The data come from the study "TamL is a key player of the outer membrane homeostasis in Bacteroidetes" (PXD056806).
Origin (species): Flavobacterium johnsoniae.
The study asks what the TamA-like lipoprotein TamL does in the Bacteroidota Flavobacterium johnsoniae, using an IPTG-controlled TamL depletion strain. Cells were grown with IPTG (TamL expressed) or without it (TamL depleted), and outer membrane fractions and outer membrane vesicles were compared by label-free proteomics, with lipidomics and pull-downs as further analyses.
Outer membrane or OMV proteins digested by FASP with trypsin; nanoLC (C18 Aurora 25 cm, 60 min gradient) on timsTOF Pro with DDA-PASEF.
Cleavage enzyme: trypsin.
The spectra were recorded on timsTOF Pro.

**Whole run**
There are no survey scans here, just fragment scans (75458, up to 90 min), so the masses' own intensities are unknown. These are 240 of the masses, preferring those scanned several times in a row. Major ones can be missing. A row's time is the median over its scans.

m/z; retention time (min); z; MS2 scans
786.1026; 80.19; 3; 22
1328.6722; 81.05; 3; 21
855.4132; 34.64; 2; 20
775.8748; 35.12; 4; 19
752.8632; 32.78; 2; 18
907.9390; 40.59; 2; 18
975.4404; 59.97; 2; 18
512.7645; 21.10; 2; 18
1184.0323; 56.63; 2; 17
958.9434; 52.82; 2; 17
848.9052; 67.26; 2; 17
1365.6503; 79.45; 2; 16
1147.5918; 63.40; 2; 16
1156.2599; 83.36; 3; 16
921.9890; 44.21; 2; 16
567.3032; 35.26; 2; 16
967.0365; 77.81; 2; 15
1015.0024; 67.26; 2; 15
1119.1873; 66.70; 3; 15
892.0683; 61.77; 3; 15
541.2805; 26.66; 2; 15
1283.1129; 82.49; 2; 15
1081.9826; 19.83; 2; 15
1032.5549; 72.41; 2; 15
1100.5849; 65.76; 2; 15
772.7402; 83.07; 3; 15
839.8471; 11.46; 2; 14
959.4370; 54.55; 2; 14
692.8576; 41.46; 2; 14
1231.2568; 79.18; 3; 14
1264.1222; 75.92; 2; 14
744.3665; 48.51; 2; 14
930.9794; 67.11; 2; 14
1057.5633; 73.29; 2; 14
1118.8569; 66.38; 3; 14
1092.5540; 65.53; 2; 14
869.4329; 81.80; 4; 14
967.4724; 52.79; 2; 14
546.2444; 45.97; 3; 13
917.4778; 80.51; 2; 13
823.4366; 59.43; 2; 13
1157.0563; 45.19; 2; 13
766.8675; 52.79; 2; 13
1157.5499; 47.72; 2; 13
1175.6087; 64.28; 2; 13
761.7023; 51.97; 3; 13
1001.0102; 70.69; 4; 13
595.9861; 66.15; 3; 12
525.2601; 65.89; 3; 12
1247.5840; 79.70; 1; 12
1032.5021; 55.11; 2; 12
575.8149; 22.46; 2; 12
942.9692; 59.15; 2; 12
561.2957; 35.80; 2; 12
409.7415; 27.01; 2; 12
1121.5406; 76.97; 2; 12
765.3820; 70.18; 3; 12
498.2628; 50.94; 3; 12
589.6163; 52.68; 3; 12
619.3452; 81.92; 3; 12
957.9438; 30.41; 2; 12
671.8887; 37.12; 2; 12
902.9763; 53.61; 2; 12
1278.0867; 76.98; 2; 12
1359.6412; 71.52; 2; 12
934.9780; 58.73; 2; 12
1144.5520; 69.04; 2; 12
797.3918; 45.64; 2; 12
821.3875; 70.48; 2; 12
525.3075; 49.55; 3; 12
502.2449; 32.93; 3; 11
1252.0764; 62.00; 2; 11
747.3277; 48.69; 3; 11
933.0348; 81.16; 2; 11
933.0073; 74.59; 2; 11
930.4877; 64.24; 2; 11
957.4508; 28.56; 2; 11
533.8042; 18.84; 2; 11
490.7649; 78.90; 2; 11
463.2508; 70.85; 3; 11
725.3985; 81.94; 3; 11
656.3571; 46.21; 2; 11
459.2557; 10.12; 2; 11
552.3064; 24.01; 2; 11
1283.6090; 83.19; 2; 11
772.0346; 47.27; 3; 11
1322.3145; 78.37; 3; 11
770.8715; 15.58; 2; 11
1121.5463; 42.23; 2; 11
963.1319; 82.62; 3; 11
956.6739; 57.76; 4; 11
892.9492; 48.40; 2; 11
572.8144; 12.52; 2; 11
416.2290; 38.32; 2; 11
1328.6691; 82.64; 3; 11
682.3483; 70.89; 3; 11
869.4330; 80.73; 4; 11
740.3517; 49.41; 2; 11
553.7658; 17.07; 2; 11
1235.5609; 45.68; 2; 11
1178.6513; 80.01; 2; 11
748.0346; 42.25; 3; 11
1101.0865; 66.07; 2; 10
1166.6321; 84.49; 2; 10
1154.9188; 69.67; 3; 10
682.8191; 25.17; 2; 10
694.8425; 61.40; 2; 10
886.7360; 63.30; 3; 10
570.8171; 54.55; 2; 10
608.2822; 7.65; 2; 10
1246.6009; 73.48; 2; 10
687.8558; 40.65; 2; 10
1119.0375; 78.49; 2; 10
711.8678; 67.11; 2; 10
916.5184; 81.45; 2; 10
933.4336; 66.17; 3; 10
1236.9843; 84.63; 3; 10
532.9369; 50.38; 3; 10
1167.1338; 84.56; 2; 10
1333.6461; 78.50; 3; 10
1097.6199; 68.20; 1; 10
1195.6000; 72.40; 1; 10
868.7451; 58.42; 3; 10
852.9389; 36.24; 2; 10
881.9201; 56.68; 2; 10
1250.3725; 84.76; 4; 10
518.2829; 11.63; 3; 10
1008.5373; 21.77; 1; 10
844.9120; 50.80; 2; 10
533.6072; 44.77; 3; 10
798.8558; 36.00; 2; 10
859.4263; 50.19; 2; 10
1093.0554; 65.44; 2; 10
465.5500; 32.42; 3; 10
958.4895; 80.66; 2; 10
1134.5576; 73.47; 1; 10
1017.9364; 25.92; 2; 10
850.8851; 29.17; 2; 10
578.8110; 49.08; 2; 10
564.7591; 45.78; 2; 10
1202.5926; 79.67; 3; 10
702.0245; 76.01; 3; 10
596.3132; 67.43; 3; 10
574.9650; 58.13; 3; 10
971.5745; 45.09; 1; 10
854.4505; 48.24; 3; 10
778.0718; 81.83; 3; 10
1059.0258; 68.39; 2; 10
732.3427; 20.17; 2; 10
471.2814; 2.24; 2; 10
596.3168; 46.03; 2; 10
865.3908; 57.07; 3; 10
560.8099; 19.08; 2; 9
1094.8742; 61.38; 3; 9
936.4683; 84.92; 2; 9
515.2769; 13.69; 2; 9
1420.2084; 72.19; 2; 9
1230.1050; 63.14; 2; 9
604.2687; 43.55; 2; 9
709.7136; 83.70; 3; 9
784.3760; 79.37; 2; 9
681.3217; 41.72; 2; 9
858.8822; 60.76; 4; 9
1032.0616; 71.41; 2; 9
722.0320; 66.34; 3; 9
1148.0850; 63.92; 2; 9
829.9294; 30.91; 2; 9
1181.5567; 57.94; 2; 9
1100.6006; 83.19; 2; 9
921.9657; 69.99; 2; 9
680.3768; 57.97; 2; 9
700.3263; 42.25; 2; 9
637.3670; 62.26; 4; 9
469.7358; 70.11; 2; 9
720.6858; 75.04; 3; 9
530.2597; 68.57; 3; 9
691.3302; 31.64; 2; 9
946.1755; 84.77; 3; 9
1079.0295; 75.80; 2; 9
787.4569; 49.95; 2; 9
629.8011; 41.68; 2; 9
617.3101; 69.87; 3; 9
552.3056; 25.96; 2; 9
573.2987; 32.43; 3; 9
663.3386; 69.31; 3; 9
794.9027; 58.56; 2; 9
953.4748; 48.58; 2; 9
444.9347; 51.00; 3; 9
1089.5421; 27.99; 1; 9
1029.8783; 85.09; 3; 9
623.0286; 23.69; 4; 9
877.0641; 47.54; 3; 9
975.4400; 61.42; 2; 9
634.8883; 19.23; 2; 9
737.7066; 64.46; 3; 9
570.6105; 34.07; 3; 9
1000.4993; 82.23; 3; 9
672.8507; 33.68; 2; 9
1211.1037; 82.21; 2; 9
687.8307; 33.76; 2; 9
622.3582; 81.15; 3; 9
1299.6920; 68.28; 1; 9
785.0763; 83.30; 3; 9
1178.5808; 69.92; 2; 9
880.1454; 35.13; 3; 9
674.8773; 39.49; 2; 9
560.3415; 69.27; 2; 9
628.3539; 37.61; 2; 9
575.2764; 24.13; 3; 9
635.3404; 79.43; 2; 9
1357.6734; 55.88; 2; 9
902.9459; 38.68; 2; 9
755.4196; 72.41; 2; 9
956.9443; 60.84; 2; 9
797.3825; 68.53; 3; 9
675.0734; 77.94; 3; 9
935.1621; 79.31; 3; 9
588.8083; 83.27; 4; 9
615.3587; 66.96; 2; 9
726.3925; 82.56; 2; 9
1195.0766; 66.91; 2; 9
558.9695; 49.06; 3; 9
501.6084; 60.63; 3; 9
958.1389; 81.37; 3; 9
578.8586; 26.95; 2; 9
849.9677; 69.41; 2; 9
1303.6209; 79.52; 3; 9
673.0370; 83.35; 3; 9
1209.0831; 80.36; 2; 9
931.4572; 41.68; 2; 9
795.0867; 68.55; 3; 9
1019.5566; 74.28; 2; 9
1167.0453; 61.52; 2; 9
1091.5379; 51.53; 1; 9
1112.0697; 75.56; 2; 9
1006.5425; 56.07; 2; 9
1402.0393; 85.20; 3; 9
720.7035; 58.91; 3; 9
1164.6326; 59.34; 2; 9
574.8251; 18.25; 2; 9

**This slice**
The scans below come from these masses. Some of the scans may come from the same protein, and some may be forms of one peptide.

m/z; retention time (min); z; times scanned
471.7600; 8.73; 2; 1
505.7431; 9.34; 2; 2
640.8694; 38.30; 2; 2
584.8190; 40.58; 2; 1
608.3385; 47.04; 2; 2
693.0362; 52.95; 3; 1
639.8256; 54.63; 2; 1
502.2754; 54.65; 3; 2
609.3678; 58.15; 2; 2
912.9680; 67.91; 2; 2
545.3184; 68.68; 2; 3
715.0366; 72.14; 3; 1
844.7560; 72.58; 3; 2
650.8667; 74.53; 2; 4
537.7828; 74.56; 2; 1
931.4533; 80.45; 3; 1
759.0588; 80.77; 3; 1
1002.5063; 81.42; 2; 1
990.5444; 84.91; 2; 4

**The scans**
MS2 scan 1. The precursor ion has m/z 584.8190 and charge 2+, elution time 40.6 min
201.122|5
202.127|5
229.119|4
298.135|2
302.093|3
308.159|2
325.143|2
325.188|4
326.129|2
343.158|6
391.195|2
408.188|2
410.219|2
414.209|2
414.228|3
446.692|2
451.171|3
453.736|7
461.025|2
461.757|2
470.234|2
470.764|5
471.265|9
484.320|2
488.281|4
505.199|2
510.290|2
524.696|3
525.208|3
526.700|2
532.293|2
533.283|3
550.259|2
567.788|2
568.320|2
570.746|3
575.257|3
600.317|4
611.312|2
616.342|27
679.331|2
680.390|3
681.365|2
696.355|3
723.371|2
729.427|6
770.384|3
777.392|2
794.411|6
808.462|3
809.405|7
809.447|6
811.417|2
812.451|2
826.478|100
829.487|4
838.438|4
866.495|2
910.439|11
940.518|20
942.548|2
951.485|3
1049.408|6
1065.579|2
Peak assignments:
y4	488.281
y5 +Q	616.342
y6 +I	729.427
y7 +P	826.478
y8 +N	940.518
y8^2+	470.764
b2 +DI	229.119
b3 +N	343.158
b6 +PIQ	681.365
y7-NH3	809.447
b3-NH3	326.129
b7-H2O	777.392
a2	201.122
INP internal	325.188
IQNN internal	470.234
Peptide call: DINPIQNNIK
Match confidence: high, 99%

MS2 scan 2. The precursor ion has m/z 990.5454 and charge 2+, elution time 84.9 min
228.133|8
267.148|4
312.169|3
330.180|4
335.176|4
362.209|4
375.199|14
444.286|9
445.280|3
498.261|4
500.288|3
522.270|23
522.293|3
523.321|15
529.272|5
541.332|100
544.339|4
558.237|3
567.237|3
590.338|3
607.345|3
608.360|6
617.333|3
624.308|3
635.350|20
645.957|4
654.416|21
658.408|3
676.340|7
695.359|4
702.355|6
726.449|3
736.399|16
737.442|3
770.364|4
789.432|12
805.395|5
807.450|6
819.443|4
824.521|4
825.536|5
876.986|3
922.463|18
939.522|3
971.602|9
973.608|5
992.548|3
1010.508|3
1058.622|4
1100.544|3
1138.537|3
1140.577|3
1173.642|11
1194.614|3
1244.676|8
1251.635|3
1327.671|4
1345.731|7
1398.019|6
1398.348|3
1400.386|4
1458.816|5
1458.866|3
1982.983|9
Peak assignments:
y4	444.286
y5 +P	541.332
y6 +L	654.416
y8 +GI	824.521
y10 +SF	1058.622
y11 +D	1173.642
y12 +A	1244.676
y13 +T	1345.731
y14 +L	1458.816
y16^2+ +FF	876.986
b2 +NI	228.133
b3 +F	375.199
b4 +F	522.270
b5 +L	635.350
b6 +T	736.399
b8 +AD	922.463
y5-H2O	523.321
b7-H2O	789.432
Peptide call: NIFFLTADSFGILPPISK
Match confidence: high, 99%

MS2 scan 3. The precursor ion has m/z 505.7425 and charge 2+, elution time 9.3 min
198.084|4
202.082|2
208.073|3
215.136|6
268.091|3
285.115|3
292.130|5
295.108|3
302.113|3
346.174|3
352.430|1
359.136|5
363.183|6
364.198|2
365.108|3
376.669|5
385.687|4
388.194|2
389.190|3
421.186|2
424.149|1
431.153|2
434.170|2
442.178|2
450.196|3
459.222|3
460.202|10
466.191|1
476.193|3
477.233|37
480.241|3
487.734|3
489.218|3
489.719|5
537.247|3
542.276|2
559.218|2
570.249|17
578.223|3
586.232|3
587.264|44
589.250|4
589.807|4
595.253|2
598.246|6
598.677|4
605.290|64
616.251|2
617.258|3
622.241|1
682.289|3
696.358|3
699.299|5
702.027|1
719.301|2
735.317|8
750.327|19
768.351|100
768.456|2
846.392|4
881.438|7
Peak assignments:
y3 +SEK	363.183
y4 +N	477.233
y5 +Q	605.290
y6 +Y	768.351
y7 +L	881.438
b6	735.317
y4-H2O	459.222
y4-NH3	460.202
y6-H2O	750.327
b3-H2O	388.194
a2	215.136
NS internal	202.082
YQ internal	292.130
Peptide call: ELYQNSEK
Match confidence: high, 99%

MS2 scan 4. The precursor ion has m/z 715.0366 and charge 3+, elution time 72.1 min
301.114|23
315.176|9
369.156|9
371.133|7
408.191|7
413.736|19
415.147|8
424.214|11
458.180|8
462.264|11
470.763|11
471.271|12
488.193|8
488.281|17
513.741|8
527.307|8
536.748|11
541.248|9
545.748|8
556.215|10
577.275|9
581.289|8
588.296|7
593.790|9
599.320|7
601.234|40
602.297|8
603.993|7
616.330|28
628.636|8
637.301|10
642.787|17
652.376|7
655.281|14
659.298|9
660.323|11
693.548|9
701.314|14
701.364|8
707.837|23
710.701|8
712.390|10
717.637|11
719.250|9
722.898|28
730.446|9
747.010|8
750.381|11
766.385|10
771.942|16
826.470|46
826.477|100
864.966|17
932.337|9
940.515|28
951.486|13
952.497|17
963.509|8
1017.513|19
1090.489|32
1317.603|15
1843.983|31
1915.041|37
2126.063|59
Relative to scan 1, this peptide measures about 974.46 Da heavier. Recurring here: scan 1's y4, y5, y7, y8 and y8^2+. Shifted by that mass: scan 1's b3 to 1317.603 (b11 here).
Peak assignments:
y4	488.281
y5 +Q	616.330
y7 +PI	826.477
y7^2+	413.736
y8 +N	940.515
y8^2+	470.763
y9^2+ +I	527.307
y13^2+	771.942
y14^2+ +W	864.966
b3 +NDA	301.114
b5 +NW	601.234
b9	1090.489
b9^2+	545.748
b10^2+ +I	602.297
b11 +N	1317.603
b12^2+ +P	707.837
y5-NH3	599.320
y6-NH3	712.390
b9-H2O^2+	536.748
b10-NH3^2+	593.790
Peptide call: NDANWVKFDINPIQNNIK
Match confidence: high, 99%

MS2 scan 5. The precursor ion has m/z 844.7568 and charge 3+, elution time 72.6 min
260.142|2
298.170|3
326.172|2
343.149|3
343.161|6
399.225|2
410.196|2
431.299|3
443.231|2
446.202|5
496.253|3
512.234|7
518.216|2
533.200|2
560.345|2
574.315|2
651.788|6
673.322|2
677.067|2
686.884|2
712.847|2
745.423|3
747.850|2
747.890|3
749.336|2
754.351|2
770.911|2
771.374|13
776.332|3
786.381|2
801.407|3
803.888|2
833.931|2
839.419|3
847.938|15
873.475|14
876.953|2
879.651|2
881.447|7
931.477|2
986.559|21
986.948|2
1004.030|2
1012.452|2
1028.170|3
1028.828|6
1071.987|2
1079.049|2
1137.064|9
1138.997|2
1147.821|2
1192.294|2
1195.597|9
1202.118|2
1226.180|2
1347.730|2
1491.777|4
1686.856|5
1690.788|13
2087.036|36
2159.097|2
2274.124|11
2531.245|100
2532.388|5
Peak assignments:
y4	431.299
y5 +E	560.345
y7 +NA	745.423
y8 +Q	873.475
y9 +L	986.559
y16^2+	881.447
y19 +PEV	2087.036
y21^2+ +DA	1137.064
b2 +MK	260.142
b4 +DA	446.202
b7 +PEV	771.374
b12^2+	651.788
b18^2+	986.948
b7-NH3	754.351
b10-NH3^2+	512.234
PEV internal	326.172
Peptide call: MKDAPEVPGDFDMILQNAEGVKK
Match confidence: fairly high, 90%

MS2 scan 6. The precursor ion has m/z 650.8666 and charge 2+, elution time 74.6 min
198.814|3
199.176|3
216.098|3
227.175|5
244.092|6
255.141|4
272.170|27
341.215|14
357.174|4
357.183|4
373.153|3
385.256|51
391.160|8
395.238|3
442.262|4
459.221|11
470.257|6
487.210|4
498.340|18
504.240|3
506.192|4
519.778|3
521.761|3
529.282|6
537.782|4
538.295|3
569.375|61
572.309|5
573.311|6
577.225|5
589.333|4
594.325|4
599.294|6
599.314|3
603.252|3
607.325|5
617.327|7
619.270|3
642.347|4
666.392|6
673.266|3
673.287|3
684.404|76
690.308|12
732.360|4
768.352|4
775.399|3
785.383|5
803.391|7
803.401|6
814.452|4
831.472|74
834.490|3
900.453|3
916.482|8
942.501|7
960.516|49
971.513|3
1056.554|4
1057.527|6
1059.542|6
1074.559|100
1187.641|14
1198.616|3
Peak assignments:
y2 +PR	272.170
y3 +I	385.256
y4 +I	498.340
y5 +A	569.375
y6 +D	684.404
y7 +F	831.472
y8 +E	960.516
y9 +N	1074.559
y9^2+	537.782
y10 +L	1187.641
y10^2+	594.325
b2 +IL	227.175
b3 +N	341.215
b4 +E	470.257
b5 +F	617.327
b6 +D	732.360
b7 +A	803.391
b8 +I	916.482
y2-NH3	255.141
y6-H2O	666.392
y7-NH3	814.452
y8-H2O	942.501
y9-H2O	1056.554
y9-NH3	1057.527
b5-H2O	599.314
b7-H2O	785.383
a4	442.262
a5	589.333
a7	775.399
prec-NH3^2+	642.347
NE-CO internal	216.098
NE internal	244.092
LNE internal	357.174
NEF-H2O internal	373.153
NEF internal	391.160
Peptide call: ILNEFDAIIPR
Match confidence: high, 99%

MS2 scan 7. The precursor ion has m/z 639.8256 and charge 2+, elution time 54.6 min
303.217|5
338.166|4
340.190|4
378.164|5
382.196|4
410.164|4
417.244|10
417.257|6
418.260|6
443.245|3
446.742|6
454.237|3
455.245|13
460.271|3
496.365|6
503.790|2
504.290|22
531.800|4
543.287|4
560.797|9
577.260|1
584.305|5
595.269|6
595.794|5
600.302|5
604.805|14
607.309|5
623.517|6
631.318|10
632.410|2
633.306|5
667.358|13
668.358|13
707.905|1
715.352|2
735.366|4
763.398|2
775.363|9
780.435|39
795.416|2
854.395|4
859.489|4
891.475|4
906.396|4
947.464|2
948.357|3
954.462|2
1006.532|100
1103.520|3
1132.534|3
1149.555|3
Peak assignments:
y2 +KR	303.217
y3 +N	417.257
y4 +S	504.290
y5 +Y	667.358
y6 +L	780.435
y7^2+ +E	455.245
y8 +P	1006.532
y9^2+ +N	560.797
b7	775.363
y6-NH3	763.398
y7-H2O	891.475
y10-NH3^2+	595.794
b6-NH3	595.269
prec-NH3^2+	631.318
PEL internal	340.190
Peptide call: ASNPELYSNKR
Match confidence: high, 99%

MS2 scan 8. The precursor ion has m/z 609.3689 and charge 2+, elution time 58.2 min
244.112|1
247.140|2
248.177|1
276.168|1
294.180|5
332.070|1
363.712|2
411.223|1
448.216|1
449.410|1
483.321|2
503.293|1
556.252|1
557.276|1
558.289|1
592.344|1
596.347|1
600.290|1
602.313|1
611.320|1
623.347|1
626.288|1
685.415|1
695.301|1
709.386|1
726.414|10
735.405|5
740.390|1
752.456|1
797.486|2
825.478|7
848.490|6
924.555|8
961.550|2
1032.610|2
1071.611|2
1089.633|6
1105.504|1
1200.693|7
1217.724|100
Peak assignments:
y2 +FK	294.180
y6	735.405
y7 +L	848.490
y9 +AL	1032.610
y10 +G	1089.633
b7	726.414
b7^2+	363.712
b8 +V	825.478
b9 +V	924.555
b10 +F	1071.611
b7-NH3	709.386
a8	797.486
prec	1217.724
Peptide call: KGALLENVVFK
Match confidence: high, 99%

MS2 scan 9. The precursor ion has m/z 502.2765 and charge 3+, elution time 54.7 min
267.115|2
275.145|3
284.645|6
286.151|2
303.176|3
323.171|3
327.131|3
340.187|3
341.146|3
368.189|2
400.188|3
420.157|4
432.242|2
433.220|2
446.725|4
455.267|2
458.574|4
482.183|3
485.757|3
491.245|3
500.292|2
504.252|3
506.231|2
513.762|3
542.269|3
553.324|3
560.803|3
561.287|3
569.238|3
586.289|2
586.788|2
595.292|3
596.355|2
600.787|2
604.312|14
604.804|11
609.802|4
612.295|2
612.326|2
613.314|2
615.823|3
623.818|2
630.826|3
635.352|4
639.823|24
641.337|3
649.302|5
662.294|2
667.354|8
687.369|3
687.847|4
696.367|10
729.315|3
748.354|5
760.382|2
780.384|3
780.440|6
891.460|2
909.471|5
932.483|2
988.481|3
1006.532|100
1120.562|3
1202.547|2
Relative to scan 7, this peptide measures about 226.17 Da heavier. Recurring here: that scan's y5, y6 and y8.
Peak assignments:
y5	667.354
y6 +L	780.440
y7 +E	909.471
y8 +P	1006.532
y9 +N	1120.562
y10^2+ +S	604.312
y11^2+ +A	639.823
y12^2+ +L	696.367
y7-H2O	891.460
y7-NH3^2+	446.725
y10-H2O^2+	595.292
y11-H2O^2+	630.826
y12-H2O^2+	687.369
y12-NH3^2+	687.847
PEL internal	340.187
NPE internal	341.146
Peptide call: LLASNPELYSNKR
Match confidence: high, 99%

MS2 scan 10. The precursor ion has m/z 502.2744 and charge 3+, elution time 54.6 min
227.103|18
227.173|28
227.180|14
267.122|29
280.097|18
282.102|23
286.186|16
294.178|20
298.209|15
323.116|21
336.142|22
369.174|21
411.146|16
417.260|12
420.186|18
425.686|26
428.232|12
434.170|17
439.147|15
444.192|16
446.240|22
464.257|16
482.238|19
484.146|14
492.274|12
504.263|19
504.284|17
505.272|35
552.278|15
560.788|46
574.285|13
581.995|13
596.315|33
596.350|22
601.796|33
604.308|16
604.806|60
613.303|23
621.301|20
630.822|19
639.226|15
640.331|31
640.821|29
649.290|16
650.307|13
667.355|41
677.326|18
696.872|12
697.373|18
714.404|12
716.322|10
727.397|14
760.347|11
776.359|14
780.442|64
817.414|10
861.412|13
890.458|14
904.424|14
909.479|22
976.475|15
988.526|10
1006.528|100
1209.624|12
Same precursor as scan 9 and at about the same time. The peaks in common include that scan's y5, y6, y7, y8 and y10^2+.
Peak assignments:
y3 +NKR	417.260
y4 +S	504.284
y5 +Y	667.355
y6 +L	780.442
y7 +E	909.479
y8 +P	1006.528
y9^2+ +N	560.788
y10^2+ +S	604.308
b2 +LL	227.173
b3 +A	298.209
b6 +SNP	596.350
y2-NH3	286.186
y7-H2O^2+	446.240
y8-H2O	988.526
y9-NH3^2+	552.278
y11-H2O^2+	630.822
Peptide call: LLASNPELYSNKR
Match confidence: high, 99%

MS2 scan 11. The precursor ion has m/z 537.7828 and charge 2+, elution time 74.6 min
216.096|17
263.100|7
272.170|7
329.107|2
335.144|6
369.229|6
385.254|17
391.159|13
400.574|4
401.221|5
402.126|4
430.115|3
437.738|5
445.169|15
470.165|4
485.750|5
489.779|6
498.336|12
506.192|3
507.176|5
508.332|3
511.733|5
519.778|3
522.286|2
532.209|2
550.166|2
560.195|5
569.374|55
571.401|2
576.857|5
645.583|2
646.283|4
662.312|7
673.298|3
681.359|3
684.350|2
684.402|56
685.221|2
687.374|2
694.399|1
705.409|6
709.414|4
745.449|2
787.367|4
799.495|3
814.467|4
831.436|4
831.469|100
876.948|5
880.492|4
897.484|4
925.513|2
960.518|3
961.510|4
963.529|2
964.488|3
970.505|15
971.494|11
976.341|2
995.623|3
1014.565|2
Against scan 6, the neutral mass is about 226.17 Da lighter. Shared peaks include scan 6's y2, y3, y4, y5, y6, y7 and y8. Moved by the same mass: scan 6's b5 to 391.159 (b3 here).
Peak assignments:
y2 +PR	272.170
y3 +I	385.254
y4 +I	498.336
y5 +A	569.374
y6 +D	684.402
y7 +F	831.469
y8 +E	960.518
b3 +NEF	391.159
b5-NH3	560.195
a2	216.096
FD internal	263.100
Peptide call: NEFDAIIPR
Match confidence: high, 99%

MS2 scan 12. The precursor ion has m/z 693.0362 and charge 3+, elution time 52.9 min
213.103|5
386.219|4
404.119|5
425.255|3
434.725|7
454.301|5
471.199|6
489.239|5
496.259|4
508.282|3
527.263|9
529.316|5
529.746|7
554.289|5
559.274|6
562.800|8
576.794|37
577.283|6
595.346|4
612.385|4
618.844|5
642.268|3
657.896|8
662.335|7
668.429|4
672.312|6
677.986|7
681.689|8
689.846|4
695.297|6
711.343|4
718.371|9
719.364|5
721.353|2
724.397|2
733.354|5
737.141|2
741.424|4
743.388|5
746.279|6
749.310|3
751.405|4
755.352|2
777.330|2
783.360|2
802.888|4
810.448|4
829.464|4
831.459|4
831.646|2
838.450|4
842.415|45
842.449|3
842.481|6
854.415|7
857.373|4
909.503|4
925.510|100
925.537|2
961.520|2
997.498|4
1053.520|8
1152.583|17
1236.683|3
Peak assignments:
y3 +NPR	386.219
y5 +IL	612.385
y6 +E	741.424
y8 +PS	925.510
y15^2+	854.415
b6	595.346
b8 +SC[Carbamidomethyl]	842.415
b10 +PN	1053.520
b10^2+	527.263
b11 +V	1152.583
b11^2+	576.794
b14^2+ +PSE	733.354
y6-NH3	724.397
y7-H2O	810.448
y12-NH3^2+	689.846
C[Carbamidomethyl]PNV internal	471.199
Peptide call: GIAKPQSC[Carbamidomethyl]PNVPSEILNPR
Match confidence: fairly high, 90%

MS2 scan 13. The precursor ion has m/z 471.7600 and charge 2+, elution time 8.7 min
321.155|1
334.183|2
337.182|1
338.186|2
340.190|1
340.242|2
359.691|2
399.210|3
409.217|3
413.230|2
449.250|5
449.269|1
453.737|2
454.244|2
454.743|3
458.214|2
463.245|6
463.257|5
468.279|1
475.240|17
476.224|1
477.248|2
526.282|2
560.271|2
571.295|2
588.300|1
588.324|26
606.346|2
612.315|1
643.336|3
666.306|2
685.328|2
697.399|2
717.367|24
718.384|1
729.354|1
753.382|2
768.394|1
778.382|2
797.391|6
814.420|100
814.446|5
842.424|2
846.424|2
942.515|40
Peak assignments:
y3 +HYR	475.240
y4 +I	588.324
y5 +E	717.367
y6 +P	814.420
b4	468.279
y2-NH3	321.155
y3-NH3	458.214
y4-NH3	571.295
y6-NH3	797.391
b3-H2O	337.182
prec-NH3^2+	463.245
prec	942.515
PEIH internal	477.248
Peptide call: KPEIHYR
Match confidence: high, 99%

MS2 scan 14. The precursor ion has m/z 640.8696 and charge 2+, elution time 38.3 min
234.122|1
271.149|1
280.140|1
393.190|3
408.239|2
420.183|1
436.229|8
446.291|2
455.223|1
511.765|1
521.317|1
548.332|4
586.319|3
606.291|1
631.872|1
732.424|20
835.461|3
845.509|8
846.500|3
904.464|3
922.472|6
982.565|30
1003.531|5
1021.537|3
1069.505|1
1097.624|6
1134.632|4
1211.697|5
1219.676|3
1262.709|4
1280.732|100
Peak assignments:
y4	446.291
y8	732.424
y9 +L	845.509
y10 +H	982.565
y11^2+ +I	548.332
b4	436.229
b10	922.472
b11 +V	1021.537
b12 +I	1134.632
b10-H2O	904.464
b11-H2O	1003.531
prec-H2O^2+	631.872
prec	1280.732
Peptide call: ANIHLGGTASVIK
Match confidence: high, 99%

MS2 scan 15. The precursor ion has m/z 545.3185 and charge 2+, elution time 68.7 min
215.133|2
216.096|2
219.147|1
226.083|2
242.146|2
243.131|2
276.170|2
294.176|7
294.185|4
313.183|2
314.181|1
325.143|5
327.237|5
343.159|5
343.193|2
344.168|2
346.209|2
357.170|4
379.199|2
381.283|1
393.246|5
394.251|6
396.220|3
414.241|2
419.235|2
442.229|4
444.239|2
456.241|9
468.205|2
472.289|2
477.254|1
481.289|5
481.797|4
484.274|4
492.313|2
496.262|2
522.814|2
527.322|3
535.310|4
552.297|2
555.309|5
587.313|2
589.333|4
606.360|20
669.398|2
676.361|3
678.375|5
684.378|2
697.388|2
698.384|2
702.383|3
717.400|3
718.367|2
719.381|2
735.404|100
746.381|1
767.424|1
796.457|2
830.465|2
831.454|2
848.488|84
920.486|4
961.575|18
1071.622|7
Relative to scan 8, this peptide measures about 128.10 Da lighter. Shared peaks include scan 8's y2, y6 and y7. Moved by the same mass: scan 8's b8 to 697.388 (b7 here), b9 to 796.457 (b8 here).
Peak assignments:
y2 +FK	294.185
y3 +V	393.246
y4 +V	492.313
y5 +N	606.360
y6 +E	735.404
y7 +L	848.488
y8 +L	961.575
y8^2+	481.289
b3 +GAL	242.146
b5 +LE	484.274
b7 +NV	697.388
b8 +V	796.457
y2-H2O	276.170
y5-NH3	589.333
y6-H2O	717.400
y6-NH3	718.367
y7-H2O	830.465
y7-NH3	831.454
y8-H2O^2+	472.289
ENV internal	343.159
VVF internal	346.209
ENVV internal	442.229
Peptide call: GALLENVVFK
Match confidence: high, 99%

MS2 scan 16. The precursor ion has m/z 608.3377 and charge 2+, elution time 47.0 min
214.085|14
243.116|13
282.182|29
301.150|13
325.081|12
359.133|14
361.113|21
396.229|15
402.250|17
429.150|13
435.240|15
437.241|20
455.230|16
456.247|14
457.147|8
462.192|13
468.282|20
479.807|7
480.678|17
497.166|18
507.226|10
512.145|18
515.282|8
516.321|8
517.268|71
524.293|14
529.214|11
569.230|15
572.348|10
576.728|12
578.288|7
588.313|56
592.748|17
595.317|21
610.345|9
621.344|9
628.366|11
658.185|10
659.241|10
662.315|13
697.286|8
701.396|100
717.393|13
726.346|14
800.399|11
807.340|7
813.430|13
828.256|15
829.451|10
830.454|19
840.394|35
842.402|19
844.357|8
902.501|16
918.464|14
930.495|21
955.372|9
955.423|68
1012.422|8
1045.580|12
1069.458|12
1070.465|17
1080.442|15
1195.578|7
Peak assignments:
y4	517.268
y5 +A	588.313
y6 +L	701.396
b4	515.282
b5 +L	628.366
b7 +AN	813.430
b5-H2O	610.345
Peptide call: EKEKLANVER
Match confidence: fairly high, 90%

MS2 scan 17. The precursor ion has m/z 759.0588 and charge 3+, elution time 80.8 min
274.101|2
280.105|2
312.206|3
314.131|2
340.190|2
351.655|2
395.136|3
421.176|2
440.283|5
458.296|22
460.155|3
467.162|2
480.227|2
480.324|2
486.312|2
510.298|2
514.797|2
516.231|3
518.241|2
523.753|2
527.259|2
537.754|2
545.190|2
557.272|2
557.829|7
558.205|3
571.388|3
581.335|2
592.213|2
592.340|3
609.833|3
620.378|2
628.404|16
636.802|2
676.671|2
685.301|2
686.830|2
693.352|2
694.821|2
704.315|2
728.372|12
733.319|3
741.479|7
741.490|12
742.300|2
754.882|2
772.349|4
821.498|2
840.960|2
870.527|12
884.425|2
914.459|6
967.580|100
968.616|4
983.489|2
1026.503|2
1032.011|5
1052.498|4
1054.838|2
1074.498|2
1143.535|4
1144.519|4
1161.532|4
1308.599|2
Peak assignments:
y4	458.296
y5 +I	571.388
y6 +G	628.404
y7 +L	741.490
y8 +E	870.527
y9 +P	967.580
y10^2+ +F	557.829
y18^2+	1032.011
b7	728.372
b8 +W	914.459
b9 +C[Carbamidomethyl]	1074.498
b10 +S	1161.532
b11 +F	1308.599
y4-H2O	440.283
y11-H2O^2+	592.340
b6-H2O	581.335
b10-H2O	1143.535
C[Carbamidomethyl]SF internal	395.136
Peptide call: VILGSEEWC[Carbamidomethyl]SFPELGIPTIK
Match confidence: high, 99%

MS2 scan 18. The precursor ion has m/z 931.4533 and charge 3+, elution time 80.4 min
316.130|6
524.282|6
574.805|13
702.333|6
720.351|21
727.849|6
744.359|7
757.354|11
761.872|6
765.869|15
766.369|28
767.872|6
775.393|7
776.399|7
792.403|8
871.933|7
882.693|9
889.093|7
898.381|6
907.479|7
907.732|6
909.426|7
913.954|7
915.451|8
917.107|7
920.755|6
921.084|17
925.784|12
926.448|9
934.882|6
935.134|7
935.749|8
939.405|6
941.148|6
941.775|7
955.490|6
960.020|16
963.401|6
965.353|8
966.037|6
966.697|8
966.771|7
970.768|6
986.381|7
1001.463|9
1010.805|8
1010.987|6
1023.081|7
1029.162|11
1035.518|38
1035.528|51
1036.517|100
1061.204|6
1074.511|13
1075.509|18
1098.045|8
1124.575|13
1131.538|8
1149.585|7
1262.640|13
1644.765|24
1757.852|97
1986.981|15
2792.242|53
Peak assignments:
y6	720.351
y9 +PFA	1035.518
y10^2+ +I	574.805
y11 +N	1262.640
b9	1074.511
b13^2+	765.869
b14 +N	1644.765
b15 +I	1757.852
y17-NH3	1986.981
b13-NH3^2+	757.354
prec-NH3^3+	925.784
Peptide call: DSITEDKVWWGNVNIPFAPEAFEK
Match confidence: low, 60%

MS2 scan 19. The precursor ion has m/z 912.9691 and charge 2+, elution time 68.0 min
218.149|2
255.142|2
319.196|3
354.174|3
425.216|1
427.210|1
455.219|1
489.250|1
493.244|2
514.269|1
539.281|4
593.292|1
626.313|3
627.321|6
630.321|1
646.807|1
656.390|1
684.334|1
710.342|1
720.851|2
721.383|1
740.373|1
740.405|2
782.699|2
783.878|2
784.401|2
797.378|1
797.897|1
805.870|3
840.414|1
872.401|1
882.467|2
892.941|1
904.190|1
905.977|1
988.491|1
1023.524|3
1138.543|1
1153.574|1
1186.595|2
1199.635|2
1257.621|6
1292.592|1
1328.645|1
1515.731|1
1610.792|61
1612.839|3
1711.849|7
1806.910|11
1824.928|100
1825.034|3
Peak assignments:
y2 +AK	218.149
y3 +T	319.196
y5 +GY	539.281
y6 +S	626.313
y9 +HFI	1023.524
y10 +Y	1186.595
y11 +A	1257.621
y15	1610.792
y16 +T	1711.849
y7-H2O	721.383
b8-H2O	784.401
prec	1824.928
PGQA internal	354.174
PGQAA internal	425.216
Peptide call: LTPGQAAYHFISGYTAK
Match confidence: high, 99%

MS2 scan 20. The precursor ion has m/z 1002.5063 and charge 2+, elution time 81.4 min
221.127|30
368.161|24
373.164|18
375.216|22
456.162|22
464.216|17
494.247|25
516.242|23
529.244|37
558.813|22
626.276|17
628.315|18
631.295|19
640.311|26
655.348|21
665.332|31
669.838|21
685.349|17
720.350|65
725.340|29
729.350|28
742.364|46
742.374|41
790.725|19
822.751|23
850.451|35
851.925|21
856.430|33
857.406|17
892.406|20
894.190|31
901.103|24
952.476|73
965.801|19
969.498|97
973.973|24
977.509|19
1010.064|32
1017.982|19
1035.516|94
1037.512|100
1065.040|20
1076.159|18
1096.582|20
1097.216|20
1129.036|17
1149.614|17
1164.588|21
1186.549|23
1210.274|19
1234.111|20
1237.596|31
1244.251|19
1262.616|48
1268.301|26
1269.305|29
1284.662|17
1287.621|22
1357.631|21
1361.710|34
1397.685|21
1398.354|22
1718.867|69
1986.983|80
Peak assignments:
y6	720.350
y9 +PFA	1035.516
y12 +VNI	1361.710
y15 +WGN	1718.867
b6	742.364
b8 +NI	969.498
b11 +PFA	1284.662
b5-NH3	626.276
b6-NH3	725.340
b8-NH3	952.476
Peptide call: VWWGNVNIPFAPEAFEK
Match confidence: fairly high, 90%

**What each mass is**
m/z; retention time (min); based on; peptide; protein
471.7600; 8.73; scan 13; KPEIHYR; Probable alpha-L-glutamate ligase (A0A1M5PDZ4)
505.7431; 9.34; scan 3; ELYQNSEK; Probable alpha-L-glutamate ligase (A0A1M5PDZ4)
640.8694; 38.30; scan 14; ANIHLGGTASVIK; Probable alpha-L-glutamate ligase (A0A1M5PDZ4)
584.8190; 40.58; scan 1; DINPIQNNIK; Probable alpha-L-glutamate ligase (A0A1M5PDZ4)
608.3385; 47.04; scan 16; EKEKLANVER; Protein involved in gliding motility SprE (A0A1M5HKA0)
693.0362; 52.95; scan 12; GIAKPQSC[Carbamidomethyl]PNVPSEILNPR; pckA
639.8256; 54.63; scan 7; ASNPELYSNKR; Probable alpha-L-glutamate ligase (A0A1M5PDZ4)
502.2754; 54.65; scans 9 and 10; LLASNPELYSNKR; Probable alpha-L-glutamate ligase (A0A1M5PDZ4)
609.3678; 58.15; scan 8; KGALLENVVFK; pckA
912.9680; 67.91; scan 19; LTPGQAAYHFISGYTAK; pckA
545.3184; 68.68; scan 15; GALLENVVFK; pckA
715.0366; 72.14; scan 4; NDANWVKFDINPIQNNIK; Probable alpha-L-glutamate ligase (A0A1M5PDZ4)
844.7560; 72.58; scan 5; MKDAPEVPGDFDMILQNAEGVKK; Predicted dehydrogenase (A0A1M5MCV3)
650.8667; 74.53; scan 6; ILNEFDAIIPR; Probable alpha-L-glutamate ligase (A0A1M5PDZ4)
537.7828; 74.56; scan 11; NEFDAIIPR; Probable alpha-L-glutamate ligase (A0A1M5PDZ4)
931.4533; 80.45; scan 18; DSITEDKVWWGNVNIPFAPEAFEK (uncertain); pckA, if the peptide is right
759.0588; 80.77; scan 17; VILGSEEWC[Carbamidomethyl]SFPELGIPTIK; Probable alpha-L-glutamate ligase (A0A1M5PDZ4)
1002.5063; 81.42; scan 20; VWWGNVNIPFAPEAFEK; pckA
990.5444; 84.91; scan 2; NIFFLTADSFGILPPISK; pckA

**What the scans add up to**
- Scans 1, 3, 4, 6, 7, 9, 10, 11, 13, 14 and 17: 10 peptides of Probable alpha-L-glutamate ligase (SAMN05444388_105330, A0A1M5PDZ4). These scans cover residues 6-25, 48-65, 151-158, 167-179, 207-213, 217-227 and 375-387 of its 455 residues.
- Scans 2, 8, 12, 15, 19 and 20: 6 peptides of Phosphoenolpyruvate carboxykinase (ATP) (pckA, A5FK68). These scans cover residues 77-93, 296-306, 346-380 and 473-491 of its 534 residues. Scan 18 may belong here too.